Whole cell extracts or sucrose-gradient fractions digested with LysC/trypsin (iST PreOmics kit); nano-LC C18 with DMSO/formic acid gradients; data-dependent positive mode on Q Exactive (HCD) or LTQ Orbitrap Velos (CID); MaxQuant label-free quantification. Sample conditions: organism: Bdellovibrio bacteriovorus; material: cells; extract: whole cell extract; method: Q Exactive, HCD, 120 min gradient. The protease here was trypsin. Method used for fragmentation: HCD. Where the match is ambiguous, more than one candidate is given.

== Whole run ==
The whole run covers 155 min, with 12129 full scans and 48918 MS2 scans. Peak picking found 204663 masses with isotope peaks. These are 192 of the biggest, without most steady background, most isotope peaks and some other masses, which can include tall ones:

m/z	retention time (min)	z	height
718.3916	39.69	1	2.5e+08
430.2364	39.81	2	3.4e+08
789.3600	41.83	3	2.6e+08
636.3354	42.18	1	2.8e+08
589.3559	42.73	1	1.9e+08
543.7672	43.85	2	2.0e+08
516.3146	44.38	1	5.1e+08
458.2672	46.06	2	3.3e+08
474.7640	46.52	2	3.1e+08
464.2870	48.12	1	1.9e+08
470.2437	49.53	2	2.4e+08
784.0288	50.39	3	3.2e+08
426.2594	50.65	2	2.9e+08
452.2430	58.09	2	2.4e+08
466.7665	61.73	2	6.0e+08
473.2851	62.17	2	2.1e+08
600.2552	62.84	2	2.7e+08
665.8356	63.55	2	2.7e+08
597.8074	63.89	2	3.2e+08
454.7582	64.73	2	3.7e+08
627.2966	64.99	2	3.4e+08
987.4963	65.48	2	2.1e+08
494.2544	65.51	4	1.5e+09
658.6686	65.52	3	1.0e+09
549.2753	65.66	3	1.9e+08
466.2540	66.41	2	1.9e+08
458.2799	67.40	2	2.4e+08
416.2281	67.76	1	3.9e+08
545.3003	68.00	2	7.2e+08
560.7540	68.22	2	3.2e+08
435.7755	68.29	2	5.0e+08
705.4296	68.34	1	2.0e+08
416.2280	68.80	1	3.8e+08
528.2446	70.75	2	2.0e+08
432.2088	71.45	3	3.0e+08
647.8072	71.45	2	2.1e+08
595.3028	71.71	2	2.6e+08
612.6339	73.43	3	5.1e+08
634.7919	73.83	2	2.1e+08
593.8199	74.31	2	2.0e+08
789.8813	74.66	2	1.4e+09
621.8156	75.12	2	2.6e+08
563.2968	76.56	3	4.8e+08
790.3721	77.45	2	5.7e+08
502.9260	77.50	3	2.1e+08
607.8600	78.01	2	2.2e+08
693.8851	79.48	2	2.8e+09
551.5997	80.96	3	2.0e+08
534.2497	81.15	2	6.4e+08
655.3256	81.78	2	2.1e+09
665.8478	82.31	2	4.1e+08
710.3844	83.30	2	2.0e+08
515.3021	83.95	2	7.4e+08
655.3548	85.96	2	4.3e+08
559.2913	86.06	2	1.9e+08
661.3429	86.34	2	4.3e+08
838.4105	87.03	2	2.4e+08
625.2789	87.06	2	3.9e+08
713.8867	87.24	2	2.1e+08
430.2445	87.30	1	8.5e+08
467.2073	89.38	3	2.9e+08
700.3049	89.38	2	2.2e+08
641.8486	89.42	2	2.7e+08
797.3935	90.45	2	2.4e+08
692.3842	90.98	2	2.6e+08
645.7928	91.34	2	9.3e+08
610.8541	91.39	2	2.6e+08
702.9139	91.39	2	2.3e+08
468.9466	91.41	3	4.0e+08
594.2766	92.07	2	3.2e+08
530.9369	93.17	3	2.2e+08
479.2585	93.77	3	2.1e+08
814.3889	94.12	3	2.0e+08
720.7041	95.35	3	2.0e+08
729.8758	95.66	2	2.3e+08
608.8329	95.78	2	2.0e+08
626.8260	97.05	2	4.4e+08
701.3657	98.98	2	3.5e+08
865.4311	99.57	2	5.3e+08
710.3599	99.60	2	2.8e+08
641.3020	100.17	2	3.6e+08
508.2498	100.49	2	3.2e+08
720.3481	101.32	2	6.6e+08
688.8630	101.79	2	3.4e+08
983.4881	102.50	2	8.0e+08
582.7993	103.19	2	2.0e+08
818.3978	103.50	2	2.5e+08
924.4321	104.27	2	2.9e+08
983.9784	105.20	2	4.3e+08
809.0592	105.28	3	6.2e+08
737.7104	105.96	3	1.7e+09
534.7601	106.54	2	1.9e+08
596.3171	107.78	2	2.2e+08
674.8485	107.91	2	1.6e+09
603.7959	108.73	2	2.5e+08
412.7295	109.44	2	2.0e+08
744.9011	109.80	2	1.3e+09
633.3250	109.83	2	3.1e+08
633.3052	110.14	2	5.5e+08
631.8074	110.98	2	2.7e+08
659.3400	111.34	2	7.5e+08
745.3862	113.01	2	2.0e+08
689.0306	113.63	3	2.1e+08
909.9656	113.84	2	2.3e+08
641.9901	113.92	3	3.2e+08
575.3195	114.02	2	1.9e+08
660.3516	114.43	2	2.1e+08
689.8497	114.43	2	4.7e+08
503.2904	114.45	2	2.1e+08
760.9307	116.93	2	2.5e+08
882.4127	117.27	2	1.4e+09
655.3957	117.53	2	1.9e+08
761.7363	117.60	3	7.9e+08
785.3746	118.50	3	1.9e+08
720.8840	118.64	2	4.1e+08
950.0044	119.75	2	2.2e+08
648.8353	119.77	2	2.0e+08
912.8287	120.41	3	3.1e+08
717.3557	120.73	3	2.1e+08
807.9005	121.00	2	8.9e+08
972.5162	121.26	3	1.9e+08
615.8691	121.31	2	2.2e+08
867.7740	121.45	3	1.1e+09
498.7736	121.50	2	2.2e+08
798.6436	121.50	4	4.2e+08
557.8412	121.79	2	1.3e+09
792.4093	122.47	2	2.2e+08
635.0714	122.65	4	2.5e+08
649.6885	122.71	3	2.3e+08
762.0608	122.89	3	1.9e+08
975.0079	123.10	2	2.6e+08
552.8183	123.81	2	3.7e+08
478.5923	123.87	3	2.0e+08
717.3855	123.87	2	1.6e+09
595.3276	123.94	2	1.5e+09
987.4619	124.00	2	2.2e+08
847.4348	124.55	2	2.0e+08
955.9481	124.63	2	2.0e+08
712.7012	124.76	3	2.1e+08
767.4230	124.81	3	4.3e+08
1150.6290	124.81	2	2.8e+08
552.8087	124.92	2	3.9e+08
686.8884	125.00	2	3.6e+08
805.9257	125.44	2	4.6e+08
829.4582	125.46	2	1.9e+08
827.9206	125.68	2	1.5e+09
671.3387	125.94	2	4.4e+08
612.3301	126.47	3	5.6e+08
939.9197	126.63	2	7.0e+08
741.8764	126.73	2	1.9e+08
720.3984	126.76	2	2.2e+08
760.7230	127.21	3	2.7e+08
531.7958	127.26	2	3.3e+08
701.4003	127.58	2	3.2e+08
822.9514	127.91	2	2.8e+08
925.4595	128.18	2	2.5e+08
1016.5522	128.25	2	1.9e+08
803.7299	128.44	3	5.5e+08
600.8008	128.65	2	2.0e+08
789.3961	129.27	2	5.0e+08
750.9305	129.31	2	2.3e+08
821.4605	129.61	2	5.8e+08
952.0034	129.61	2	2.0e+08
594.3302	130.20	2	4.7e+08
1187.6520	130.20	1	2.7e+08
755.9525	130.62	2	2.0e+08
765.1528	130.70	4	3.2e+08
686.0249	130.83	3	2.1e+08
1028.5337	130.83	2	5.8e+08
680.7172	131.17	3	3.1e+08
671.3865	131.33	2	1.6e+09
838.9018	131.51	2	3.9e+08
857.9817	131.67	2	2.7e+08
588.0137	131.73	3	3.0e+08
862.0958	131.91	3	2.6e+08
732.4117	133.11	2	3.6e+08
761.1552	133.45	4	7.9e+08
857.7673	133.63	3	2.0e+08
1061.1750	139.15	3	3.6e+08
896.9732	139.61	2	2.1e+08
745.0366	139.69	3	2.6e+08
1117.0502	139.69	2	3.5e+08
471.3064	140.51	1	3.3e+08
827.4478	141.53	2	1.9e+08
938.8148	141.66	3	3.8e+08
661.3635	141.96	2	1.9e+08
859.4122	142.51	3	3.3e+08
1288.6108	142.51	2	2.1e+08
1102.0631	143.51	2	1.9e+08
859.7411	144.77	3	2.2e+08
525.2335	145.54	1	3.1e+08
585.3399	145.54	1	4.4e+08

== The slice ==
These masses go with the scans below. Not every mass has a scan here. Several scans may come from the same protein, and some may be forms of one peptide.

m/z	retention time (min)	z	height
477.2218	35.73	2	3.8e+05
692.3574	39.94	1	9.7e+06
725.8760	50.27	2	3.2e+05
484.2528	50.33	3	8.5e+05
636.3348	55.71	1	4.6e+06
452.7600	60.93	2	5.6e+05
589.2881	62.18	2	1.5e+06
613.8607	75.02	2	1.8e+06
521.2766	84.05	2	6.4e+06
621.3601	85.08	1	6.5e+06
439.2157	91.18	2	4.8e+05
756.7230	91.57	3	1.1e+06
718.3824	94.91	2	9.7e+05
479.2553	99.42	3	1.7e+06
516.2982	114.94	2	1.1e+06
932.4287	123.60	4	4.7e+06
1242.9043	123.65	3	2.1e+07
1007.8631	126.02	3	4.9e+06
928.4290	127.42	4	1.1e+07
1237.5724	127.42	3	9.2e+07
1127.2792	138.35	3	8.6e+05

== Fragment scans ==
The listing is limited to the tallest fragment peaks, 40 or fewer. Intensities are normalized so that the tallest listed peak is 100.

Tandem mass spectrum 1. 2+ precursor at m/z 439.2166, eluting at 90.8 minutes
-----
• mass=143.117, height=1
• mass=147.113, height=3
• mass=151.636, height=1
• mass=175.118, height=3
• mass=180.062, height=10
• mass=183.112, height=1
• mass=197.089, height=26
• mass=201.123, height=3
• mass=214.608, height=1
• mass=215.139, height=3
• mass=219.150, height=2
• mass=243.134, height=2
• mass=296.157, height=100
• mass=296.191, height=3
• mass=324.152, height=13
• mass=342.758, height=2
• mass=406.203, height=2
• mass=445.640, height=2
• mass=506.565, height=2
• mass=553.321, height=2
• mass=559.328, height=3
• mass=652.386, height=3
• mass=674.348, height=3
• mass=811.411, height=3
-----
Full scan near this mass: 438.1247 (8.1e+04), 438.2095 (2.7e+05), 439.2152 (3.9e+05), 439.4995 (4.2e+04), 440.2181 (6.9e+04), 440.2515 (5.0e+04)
Annotation: nothing assigned
Call: no confident match

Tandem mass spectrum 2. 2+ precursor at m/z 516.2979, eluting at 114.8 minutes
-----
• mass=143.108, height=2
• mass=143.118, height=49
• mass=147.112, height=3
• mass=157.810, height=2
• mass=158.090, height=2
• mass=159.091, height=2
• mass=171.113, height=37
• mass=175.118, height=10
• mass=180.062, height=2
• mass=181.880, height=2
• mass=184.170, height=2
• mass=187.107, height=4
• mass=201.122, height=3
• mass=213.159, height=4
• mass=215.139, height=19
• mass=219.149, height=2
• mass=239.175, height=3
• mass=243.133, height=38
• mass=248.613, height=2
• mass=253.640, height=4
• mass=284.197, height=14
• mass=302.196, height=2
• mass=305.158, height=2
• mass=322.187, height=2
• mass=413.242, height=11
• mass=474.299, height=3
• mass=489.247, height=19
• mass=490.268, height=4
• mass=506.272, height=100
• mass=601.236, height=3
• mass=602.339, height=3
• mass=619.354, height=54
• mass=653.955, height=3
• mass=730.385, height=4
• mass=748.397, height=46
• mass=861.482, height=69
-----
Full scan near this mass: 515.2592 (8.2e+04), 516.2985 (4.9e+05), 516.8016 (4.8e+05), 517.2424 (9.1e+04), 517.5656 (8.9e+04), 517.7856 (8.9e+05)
Annotation: 143.118 a2, 158.090 y1-NH3, 171.113 b2, 175.118 y1, 213.159 internal VL, 215.139 internal LE-CO, 243.133 internal LE, 253.640 y4^2, 284.197 b3, 305.158 y2-NH3, 322.187 y2, 413.242 b4, 489.247 y4-NH3, 506.272 y4, 619.354 y5, 730.385 y6-H2O, 748.397 y6, 861.482 y7
Call: AVLEIPSFR, 99%

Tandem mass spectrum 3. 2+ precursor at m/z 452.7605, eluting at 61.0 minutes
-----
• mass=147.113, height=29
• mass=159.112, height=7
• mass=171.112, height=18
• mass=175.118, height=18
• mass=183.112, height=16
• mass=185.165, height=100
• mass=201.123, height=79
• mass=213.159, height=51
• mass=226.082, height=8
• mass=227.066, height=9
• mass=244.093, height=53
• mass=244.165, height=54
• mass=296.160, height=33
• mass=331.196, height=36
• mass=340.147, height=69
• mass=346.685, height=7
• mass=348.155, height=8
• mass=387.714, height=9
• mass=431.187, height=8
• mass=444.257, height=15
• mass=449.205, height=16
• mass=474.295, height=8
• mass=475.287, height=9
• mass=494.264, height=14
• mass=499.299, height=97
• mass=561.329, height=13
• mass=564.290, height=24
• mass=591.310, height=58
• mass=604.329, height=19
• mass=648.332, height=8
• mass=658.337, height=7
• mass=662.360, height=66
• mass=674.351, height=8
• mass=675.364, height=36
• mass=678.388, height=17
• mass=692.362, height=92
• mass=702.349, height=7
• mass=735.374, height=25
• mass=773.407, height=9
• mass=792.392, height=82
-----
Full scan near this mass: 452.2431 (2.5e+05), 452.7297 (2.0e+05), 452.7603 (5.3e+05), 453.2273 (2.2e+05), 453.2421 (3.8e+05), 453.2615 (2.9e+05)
Annotation: 147.113 y1, 185.165 a2, 213.159 b2, 244.165 y2, 296.160 y5^2, 331.196 y3, 346.685 y6^2, 348.155 internal PYS, 449.205 internal TPYS, 494.264 y4, 591.310 y5, 674.351 y6-H2O, 692.362 y6, 773.407 y7-H2O
Call: LVTPYSPK, 99%
Probable second peptide in the scan: LGMENTLK [z=2] - 171.112 b2, 475.287 y4, 604.329 y5, 735.374 y6, 792.392 y7

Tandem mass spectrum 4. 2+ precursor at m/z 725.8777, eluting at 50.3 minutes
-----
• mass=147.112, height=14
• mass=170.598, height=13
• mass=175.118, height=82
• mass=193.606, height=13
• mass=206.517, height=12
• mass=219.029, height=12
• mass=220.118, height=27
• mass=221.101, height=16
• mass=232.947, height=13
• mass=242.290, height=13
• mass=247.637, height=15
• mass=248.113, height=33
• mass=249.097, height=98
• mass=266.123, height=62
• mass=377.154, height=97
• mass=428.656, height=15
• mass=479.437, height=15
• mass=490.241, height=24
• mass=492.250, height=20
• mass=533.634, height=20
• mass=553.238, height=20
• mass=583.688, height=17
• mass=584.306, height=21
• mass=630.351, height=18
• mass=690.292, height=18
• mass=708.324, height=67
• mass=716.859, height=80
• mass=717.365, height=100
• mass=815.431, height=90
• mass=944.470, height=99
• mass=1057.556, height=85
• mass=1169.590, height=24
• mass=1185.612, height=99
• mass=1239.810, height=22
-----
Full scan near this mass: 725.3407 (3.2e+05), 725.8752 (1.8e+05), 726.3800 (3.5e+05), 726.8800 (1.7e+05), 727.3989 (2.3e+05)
Annotation: 175.118 y1, 248.113 b2-H2O, 249.097 b2-NH3, 266.123 b2, 377.154 b3-NH3, 490.241 b4-NH3, 584.306 y11-H2O^2, 630.351 y6, 716.859 parent-H2O^2, 717.365 parent-H2O^2 M+1, 815.431 y8, 944.470 y9, 1057.556 y10, 1185.612 y11
Call: QHQIEGQGVALDR, 90%

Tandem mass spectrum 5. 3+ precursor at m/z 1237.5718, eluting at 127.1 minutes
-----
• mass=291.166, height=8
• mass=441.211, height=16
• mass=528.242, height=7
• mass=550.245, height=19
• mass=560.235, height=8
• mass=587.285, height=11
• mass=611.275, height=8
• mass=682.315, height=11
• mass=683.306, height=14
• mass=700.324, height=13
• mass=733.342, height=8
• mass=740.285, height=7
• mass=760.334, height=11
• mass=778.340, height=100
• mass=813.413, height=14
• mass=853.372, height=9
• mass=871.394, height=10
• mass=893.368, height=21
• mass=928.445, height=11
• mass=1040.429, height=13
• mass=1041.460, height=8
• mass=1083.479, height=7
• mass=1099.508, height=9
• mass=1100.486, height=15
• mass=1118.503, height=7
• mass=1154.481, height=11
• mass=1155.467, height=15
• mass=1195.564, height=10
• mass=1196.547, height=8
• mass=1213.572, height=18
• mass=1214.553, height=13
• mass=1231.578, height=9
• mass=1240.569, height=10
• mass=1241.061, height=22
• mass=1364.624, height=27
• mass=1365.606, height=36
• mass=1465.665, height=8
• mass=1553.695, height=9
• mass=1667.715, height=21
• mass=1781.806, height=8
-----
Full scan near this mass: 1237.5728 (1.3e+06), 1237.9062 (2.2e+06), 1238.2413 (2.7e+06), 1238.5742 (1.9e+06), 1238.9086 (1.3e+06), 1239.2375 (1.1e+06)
Annotation: 291.166 y3, 441.211 internal PTGGQ, 528.242 internal PTGGQS, 550.245 y6, 560.235 b5, 587.285 internal PLNFD, 733.342 y14^2, 760.334 y8-H2O, 778.340 y8, 871.394 b8-NH3, 893.368 y9, 1040.429 y10, 1100.486 b10-H2O, 1118.503 b10, 1154.481 y11, 1213.572 b11-H2O, 1214.553 b11-NH3, 1231.578 b11, 1240.569 y25^2, 1241.061 y25^2 M+1, 1364.624 y13, 1465.665 y14, 1667.715 y16
Call: QTQSDQSIETLPTGGQSTAIDSTPLNFDPMGSDSGK, 90%

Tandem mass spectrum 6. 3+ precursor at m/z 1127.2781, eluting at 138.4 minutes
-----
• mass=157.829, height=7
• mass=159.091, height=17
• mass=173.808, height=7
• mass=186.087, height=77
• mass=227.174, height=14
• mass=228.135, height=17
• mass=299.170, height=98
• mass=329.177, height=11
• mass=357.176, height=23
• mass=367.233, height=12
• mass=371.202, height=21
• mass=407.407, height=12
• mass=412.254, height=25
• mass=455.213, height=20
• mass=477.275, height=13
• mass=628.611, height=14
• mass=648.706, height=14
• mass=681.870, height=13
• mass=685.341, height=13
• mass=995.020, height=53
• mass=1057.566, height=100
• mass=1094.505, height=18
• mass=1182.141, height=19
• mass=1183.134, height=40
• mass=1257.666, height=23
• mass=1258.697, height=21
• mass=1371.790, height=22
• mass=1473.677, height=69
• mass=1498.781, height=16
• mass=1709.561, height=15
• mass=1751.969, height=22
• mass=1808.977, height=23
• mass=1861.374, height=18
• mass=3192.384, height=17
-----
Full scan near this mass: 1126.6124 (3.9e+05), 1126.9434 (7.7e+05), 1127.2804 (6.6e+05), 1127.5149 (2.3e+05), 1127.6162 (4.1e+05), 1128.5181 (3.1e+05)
Annotation: 159.091 W immonium, 186.087 b2, 227.174 internal LL, 228.135 internal VQ, 299.170 b3, 371.202 y3, 412.254 b4, 455.213 internal PLDE, 1057.566 y9, 1257.666 y11, 1751.969 y16, 1808.977 y17
Call: GQLLVGVWYPLDEVGPGVQISIPEAIYLSHK at M+2, 90%

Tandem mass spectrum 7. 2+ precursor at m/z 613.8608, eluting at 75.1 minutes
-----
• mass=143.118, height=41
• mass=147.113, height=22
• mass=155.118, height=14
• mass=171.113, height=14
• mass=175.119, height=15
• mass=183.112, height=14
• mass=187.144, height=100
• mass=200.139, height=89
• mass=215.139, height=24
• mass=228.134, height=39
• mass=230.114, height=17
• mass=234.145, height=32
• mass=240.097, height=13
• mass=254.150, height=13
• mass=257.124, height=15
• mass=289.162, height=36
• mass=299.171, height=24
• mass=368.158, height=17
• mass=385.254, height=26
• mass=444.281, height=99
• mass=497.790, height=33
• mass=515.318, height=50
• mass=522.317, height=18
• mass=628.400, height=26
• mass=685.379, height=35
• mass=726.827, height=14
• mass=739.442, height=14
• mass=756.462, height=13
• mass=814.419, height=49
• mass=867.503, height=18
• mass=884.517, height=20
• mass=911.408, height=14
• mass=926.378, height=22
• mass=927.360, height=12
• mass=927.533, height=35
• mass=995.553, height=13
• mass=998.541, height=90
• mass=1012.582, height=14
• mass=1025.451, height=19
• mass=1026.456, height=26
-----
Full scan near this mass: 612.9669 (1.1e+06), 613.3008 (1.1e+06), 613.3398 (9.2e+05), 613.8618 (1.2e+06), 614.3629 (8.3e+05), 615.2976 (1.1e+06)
Annotation: 147.113 y1, 187.144 a2, 215.139 b2, 234.145 y2, 444.281 y4, 497.790 y9-H2O^2, 515.318 y5, 628.400 y6, 756.462 y7, 884.517 y8, 995.553 y9-NH3, 1012.582 y9
Call: TLQQQIAPLSK, 99%
Probable second peptide in the scan: NIALEYHPLR [z=2] - 175.119 y1, 228.134 b2, 299.171 b3, 385.254 y3, 522.317 y4, 685.379 y5, 814.419 y6, 998.541 y8

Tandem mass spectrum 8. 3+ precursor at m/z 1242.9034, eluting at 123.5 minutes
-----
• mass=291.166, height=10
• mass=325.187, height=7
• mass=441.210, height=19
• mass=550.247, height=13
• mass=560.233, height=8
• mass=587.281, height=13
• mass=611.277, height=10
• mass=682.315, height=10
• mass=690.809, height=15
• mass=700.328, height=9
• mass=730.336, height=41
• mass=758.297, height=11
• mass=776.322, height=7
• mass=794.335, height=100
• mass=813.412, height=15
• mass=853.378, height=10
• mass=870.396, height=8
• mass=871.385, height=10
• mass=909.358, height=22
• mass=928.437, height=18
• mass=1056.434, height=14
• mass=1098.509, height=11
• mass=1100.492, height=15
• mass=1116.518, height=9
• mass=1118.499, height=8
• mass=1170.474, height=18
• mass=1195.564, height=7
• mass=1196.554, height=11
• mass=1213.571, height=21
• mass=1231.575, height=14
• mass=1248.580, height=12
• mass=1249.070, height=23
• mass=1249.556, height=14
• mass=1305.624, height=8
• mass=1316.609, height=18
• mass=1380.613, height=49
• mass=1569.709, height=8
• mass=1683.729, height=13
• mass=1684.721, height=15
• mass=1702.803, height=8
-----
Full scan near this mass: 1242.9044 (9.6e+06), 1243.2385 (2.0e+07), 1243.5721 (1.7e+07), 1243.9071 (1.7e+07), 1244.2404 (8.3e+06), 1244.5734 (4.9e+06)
Compared with scan 5, this peptide measures about 15.99 Da heavier. The peaks in common include that scan's b5, b10, b11, y3 and y6. Moved by the same mass: that scan's y8 to 794.335, y9 to 909.358, y10 to 1056.434, y11 to 1170.474, y13 to 1380.613.
Annotation: 291.166 y3, 325.187 internal PLN, 441.210 internal PTGGQ, 550.247 y6, 560.233 b5, 587.281 internal PLNFD, 690.809 y13^2, 730.336 y8-CH4SO, 758.297 b7-NH3, 776.322 y8-H2O, 794.335 y8, 870.396 b8-H2O, 871.385 b8-NH3, 909.358 y9, 1056.434 y10, 1100.492 b10-H2O, 1118.499 b10, 1170.474 y11, 1213.571 b11-H2O, 1231.575 b11, 1316.609 y13-CH4SO, 1380.613 y13, 1683.729 y16, 1684.721 y16 M+1
Call: QTQSDQSIETLPTGGQSTAIDSTPLNFDPM[+15.9949]GSDSGK, 90%

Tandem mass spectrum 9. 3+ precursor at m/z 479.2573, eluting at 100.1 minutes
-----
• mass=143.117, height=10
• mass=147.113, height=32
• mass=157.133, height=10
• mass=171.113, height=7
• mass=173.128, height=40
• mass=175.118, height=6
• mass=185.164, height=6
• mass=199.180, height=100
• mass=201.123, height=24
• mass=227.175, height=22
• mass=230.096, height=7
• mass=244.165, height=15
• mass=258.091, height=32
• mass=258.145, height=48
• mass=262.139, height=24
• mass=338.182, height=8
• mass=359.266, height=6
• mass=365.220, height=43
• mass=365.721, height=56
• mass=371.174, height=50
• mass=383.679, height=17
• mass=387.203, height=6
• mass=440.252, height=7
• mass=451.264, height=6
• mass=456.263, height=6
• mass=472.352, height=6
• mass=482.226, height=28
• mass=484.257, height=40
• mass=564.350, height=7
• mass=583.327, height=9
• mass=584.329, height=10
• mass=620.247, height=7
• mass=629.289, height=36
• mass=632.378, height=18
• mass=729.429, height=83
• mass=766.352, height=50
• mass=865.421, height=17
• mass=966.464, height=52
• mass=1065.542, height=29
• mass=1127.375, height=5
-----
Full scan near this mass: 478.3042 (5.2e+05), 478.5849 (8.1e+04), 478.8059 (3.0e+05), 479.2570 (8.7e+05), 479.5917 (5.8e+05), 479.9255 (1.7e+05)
Annotation: 143.117 internal GL-CO, 147.113 y1, 171.113 internal GL, 173.128 a2, 201.123 b2, 258.145 b3, 262.139 y2, 338.182 internal TVH, 383.679 y6^2, 482.226 y4, 629.289 y5, 766.352 y6, 865.421 y7, 966.464 y8, 1065.542 y9
Call: ISGLVTVHFGYDK, 99%

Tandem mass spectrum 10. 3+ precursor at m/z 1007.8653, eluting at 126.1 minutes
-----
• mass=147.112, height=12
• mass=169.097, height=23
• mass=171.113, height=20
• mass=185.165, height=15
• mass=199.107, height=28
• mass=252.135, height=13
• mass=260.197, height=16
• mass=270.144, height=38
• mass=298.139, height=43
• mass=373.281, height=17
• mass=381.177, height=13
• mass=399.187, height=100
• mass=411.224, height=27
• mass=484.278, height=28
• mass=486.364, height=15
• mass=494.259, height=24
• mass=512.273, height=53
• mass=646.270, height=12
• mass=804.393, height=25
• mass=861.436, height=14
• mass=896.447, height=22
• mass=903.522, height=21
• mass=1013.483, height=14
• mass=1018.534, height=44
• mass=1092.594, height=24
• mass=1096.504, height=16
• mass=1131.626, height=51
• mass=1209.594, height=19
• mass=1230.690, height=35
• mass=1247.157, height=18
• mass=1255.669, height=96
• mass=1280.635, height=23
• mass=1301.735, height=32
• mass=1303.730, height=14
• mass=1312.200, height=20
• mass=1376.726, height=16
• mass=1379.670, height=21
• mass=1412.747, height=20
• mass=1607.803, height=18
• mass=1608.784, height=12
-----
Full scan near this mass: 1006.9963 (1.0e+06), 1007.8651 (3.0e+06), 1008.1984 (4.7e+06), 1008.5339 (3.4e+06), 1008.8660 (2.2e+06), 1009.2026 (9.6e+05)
Annotation: 147.112 y1, 169.097 internal PA, 171.113 a2, 199.107 b2, 252.135 b3-H2O, 260.197 y2, 270.144 b3, 298.139 internal PAE, 373.281 y3, 381.177 b4-H2O, 399.187 b4, 411.224 internal PAEL, 484.278 a5, 486.364 y4, 494.259 b5-H2O, 512.273 b5, 804.393 b14^2, 896.447 b16^2, 903.522 y8, 1018.534 y9, 1092.594 y19^2, 1131.626 y10, 1230.690 y11, 1247.157 y22-NH3^2, 1255.669 y22^2, 1301.735 y12, 1312.200 y23^2, 1376.726 y24^2
Call: TPAELPNDLRDQEQLAVLDNSSEILLK, 99%

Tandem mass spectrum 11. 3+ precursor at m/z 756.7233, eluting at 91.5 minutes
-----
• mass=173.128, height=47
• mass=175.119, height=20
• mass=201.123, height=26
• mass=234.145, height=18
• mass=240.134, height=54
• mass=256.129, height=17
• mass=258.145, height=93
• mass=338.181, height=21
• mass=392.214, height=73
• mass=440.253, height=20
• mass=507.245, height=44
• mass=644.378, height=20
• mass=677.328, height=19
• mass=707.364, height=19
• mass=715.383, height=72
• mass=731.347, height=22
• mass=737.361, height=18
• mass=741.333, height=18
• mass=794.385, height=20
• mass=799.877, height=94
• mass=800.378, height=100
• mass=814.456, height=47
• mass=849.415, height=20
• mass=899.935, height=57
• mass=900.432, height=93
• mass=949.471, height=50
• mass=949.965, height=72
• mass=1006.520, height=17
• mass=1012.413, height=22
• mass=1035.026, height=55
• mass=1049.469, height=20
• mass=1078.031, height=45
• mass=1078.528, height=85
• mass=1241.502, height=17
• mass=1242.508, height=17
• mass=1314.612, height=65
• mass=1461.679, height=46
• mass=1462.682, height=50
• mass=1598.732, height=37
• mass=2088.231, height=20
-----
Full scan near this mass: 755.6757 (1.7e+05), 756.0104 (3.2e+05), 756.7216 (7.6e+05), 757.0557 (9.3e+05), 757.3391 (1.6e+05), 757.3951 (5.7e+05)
Compared with scan 9, this peptide measures about 832.40 Da heavier. The peaks in common include scan 9's b2 and b3. Moved by the same mass, divided by the ion's charge: that scan's y4 to 1314.612 (y12 here), y5 to 1461.679 (y13 here), y6 to 1598.732 (y14 here), y6^2 to 799.877 (y14^2 here).
Annotation: 173.128 a2, 201.123 b2, 234.145 y2, 240.134 b3-H2O, 258.145 b3, 338.181 internal TVH, 392.214 y4, 507.245 y5, 707.364 y7, 731.347 y13^2, 794.385 y8, 799.877 y14^2, 800.378 y14^2 M+1, 849.415 y15^2, 899.935 y16^2, 900.432 y16^2 M+1, 949.471 y17^2, 949.965 y17^2 M+1, 1078.031 y20^2, 1078.528 y20^2 M+1, 1314.612 y12, 1461.679 y13, 1462.682 y13 M+1, 1598.732 y14
Call: ISGLVTVHFGYDK[+57.0215]SSLDASSK, 75%; else other, 25%

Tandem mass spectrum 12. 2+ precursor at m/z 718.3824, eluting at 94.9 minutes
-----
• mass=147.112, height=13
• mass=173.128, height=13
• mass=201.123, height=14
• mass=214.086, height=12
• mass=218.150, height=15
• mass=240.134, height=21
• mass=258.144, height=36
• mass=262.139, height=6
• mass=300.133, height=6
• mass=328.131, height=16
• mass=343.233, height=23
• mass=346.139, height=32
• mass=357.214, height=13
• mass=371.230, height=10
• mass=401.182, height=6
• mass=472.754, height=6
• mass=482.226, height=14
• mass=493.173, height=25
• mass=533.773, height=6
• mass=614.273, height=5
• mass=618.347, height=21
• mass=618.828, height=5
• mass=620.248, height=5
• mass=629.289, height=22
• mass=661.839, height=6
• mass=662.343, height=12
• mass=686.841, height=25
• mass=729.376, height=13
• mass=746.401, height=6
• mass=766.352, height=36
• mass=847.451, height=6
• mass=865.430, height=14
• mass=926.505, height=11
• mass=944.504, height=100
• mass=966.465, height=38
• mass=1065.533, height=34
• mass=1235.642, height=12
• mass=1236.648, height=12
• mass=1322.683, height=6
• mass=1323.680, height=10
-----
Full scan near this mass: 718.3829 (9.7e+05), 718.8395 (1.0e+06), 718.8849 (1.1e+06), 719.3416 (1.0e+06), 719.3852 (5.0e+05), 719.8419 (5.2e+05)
Same neutral mass as scan 9, at another charge, but 5 min earlier. The peaks in common include that scan's b3, y1, y2, y4, y5, y6, y8 and y9.
Annotation: 147.112 y1, 173.128 a2, 201.123 b2, 240.134 b3-H2O, 258.144 b3, 262.139 y2, 343.233 a4, 357.214 internal SGLV, 371.230 b4, 482.226 y4, 629.289 y5, 661.839 y12^2, 766.352 y6, 966.465 y8, 1065.533 y9, 1235.642 y11, 1236.648 y11 M+1, 1322.683 y12, 1323.680 y12 M+1
Call: ISGLVTVHFGYDK, 99%

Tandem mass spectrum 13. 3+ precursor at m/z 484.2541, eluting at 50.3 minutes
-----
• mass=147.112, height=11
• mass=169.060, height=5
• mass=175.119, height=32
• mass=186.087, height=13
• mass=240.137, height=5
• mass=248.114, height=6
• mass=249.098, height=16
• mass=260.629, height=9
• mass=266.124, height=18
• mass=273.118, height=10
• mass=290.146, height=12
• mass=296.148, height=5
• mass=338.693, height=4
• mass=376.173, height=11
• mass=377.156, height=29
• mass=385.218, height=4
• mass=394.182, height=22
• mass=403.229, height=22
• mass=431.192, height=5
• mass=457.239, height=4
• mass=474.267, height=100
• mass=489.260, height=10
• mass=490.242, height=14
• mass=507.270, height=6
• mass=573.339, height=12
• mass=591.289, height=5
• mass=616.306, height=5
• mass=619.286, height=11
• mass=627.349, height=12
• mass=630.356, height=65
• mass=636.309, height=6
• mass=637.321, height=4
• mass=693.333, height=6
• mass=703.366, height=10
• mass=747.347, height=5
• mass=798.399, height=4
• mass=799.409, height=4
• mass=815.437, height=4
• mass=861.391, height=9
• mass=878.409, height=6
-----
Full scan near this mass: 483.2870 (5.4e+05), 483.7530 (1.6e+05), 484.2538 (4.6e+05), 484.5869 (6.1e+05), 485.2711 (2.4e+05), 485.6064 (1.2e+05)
Same neutral mass as scan 4, in a different charge state and at about the same time. The peaks in common include that scan's b2, y1, y6 and y8.
Annotation: 175.119 y1, 186.087 internal GQ, 248.114 b2-H2O, 249.098 b2-NH3, 266.124 b2, 273.118 y2-NH3, 290.146 y2, 376.173 b3-H2O, 377.156 b3-NH3, 385.218 y3-H2O, 394.182 b3, 403.229 y3, 431.192 b8-NH3^2, 457.239 y4-NH3, 474.267 y4, 489.260 b4-H2O, 490.242 b4-NH3, 507.270 b4, 573.339 y5, 619.286 b5-NH3, 630.356 y6, 636.309 b5, 693.333 b6, 815.437 y8, 861.391 b8-NH3, 878.409 b8
Call: QHQIEGQGVALDR, 90%

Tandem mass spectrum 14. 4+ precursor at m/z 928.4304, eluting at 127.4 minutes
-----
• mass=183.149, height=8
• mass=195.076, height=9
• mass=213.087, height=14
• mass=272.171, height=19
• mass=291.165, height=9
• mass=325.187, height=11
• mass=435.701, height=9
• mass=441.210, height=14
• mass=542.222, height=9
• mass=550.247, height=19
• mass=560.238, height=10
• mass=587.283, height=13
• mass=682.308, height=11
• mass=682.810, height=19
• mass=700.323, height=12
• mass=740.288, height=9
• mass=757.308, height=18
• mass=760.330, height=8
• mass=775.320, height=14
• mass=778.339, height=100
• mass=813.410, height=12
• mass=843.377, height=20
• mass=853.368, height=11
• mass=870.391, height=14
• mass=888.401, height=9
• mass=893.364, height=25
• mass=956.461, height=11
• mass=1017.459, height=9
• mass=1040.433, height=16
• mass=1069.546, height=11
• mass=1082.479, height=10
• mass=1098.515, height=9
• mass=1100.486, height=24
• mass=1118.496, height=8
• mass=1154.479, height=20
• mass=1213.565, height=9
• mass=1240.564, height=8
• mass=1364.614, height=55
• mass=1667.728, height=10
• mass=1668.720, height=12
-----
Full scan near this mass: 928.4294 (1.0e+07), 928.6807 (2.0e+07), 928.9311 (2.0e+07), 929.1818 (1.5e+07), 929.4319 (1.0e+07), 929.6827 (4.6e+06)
Same neutral mass as scan 5, at another charge and at about the same time. Recurring here: scan 5's y6, y8, y9, y10, y11, y13, y16 and y25^2.
Annotation: 213.087 b2-NH3, 291.165 y3, 325.187 internal PLN, 441.210 internal PTGGQ, 542.222 b5-H2O, 550.247 y6, 560.238 b5, 587.283 internal PLNFD, 682.810 y13^2, 757.308 b7-H2O, 760.330 y8-H2O, 775.320 b7, 778.339 y8, 870.391 b8-H2O, 888.401 b8, 893.364 y9, 1017.459 b9, 1040.433 y10, 1100.486 b10-H2O, 1118.496 b10, 1154.479 y11, 1213.565 b11-H2O, 1240.564 y25^2, 1364.614 y13, 1667.728 y16, 1668.720 y16 M+1
Call: QTQSDQSIETLPTGGQSTAIDSTPLNFDPMGSDSGK, 90%

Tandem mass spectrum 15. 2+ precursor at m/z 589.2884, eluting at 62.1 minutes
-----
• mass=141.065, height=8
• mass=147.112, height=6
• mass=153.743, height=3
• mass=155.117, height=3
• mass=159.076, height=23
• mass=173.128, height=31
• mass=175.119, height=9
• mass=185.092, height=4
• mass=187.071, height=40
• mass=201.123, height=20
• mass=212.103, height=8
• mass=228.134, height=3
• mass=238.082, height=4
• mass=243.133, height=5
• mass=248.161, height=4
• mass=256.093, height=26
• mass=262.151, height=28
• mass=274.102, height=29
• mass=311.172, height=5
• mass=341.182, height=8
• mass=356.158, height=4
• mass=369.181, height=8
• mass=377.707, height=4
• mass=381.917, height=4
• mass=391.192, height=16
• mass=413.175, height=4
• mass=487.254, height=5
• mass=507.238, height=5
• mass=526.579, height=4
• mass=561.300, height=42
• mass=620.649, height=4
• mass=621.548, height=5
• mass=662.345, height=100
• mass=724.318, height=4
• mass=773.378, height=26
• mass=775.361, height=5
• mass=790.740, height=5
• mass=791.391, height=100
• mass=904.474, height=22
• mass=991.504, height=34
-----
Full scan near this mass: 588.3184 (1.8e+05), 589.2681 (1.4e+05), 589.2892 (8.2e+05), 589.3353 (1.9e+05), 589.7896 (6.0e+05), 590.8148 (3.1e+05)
Annotation: 159.076 a2, 173.128 internal SL-CO, 175.119 y1, 187.071 b2, 201.123 internal SL, 243.133 internal LE, 256.093 b3-H2O, 262.151 y2, 274.102 b3, 369.181 b4-H2O, 391.192 y3, 487.254 y4-NH3, 561.300 y5, 662.345 y6, 773.378 y7-H2O, 791.391 y7, 904.474 y8, 991.504 y9
Call: GESLETGIESR, 99%

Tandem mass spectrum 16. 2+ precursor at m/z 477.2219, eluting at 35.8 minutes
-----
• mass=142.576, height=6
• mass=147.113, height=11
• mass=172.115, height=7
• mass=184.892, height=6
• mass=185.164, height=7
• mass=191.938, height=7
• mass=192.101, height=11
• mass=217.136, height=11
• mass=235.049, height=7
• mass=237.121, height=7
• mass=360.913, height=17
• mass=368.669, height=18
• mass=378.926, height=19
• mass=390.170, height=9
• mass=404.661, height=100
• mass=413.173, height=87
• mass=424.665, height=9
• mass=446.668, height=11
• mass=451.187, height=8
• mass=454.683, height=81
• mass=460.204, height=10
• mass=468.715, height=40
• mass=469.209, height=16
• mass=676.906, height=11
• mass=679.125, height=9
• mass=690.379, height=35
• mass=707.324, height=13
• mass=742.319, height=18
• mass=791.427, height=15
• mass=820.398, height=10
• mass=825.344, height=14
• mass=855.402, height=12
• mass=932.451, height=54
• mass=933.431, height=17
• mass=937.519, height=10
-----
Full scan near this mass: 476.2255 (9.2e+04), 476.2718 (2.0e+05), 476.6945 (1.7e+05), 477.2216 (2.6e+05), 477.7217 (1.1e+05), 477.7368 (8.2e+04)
Annotation: nothing assigned
Call: unknown

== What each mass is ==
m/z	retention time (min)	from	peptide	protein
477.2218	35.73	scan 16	no label	-
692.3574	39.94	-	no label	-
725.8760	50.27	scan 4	QHQIEGQGVALDR	ctpA
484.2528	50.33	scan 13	QHQIEGQGVALDR	ctpA
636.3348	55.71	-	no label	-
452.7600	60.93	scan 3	LVTPYSPK	ctpA
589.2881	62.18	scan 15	GESLETGIESR	ctpA
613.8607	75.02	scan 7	TLQQQIAPLSK	ctpA
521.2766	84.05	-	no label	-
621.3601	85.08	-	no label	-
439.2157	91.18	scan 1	no label	-
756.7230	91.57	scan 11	ISGLVTVHFGYDK[+57.0215]SSLDASSK (uncertain)	pal, if the peptide is right
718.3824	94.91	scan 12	ISGLVTVHFGYDK	pal
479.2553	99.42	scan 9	ISGLVTVHFGYDK	pal
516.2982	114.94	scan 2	AVLEIPSFR	ctpA
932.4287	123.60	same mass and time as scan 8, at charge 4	QTQSDQSIETLPTGGQSTAIDSTPLNFDPM[+15.9949]GSDSGK	pal
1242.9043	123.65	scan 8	QTQSDQSIETLPTGGQSTAIDSTPLNFDPM[+15.9949]GSDSGK	pal
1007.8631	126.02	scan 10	TPAELPNDLRDQEQLAVLDNSSEILLK	ctpA
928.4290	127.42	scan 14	QTQSDQSIETLPTGGQSTAIDSTPLNFDPMGSDSGK	pal
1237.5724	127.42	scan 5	QTQSDQSIETLPTGGQSTAIDSTPLNFDPMGSDSGK	pal
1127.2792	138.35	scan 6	GQLLVGVWYPLDEVGPGVQISIPEAIYLSHK at M+2	ctpA

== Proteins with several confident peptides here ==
- Scans 2, 3, 4, 6, 7, 10, 13 and 15: 7 peptides of Carboxy-terminal processing protease (ctpA, Q6MNK9). These scans cover residues 61-68, 101-111, 193-201, 212-222, 264-290 and 336-379 of its 401 residues.
- Scans 5, 8, 9, 12 and 14: 2 peptides of Peptidoglycan-associated lipoprotein (pal, Q6MQ51). These scans cover residues 22-70 of its 168 residues. Scan 11 may belong here too.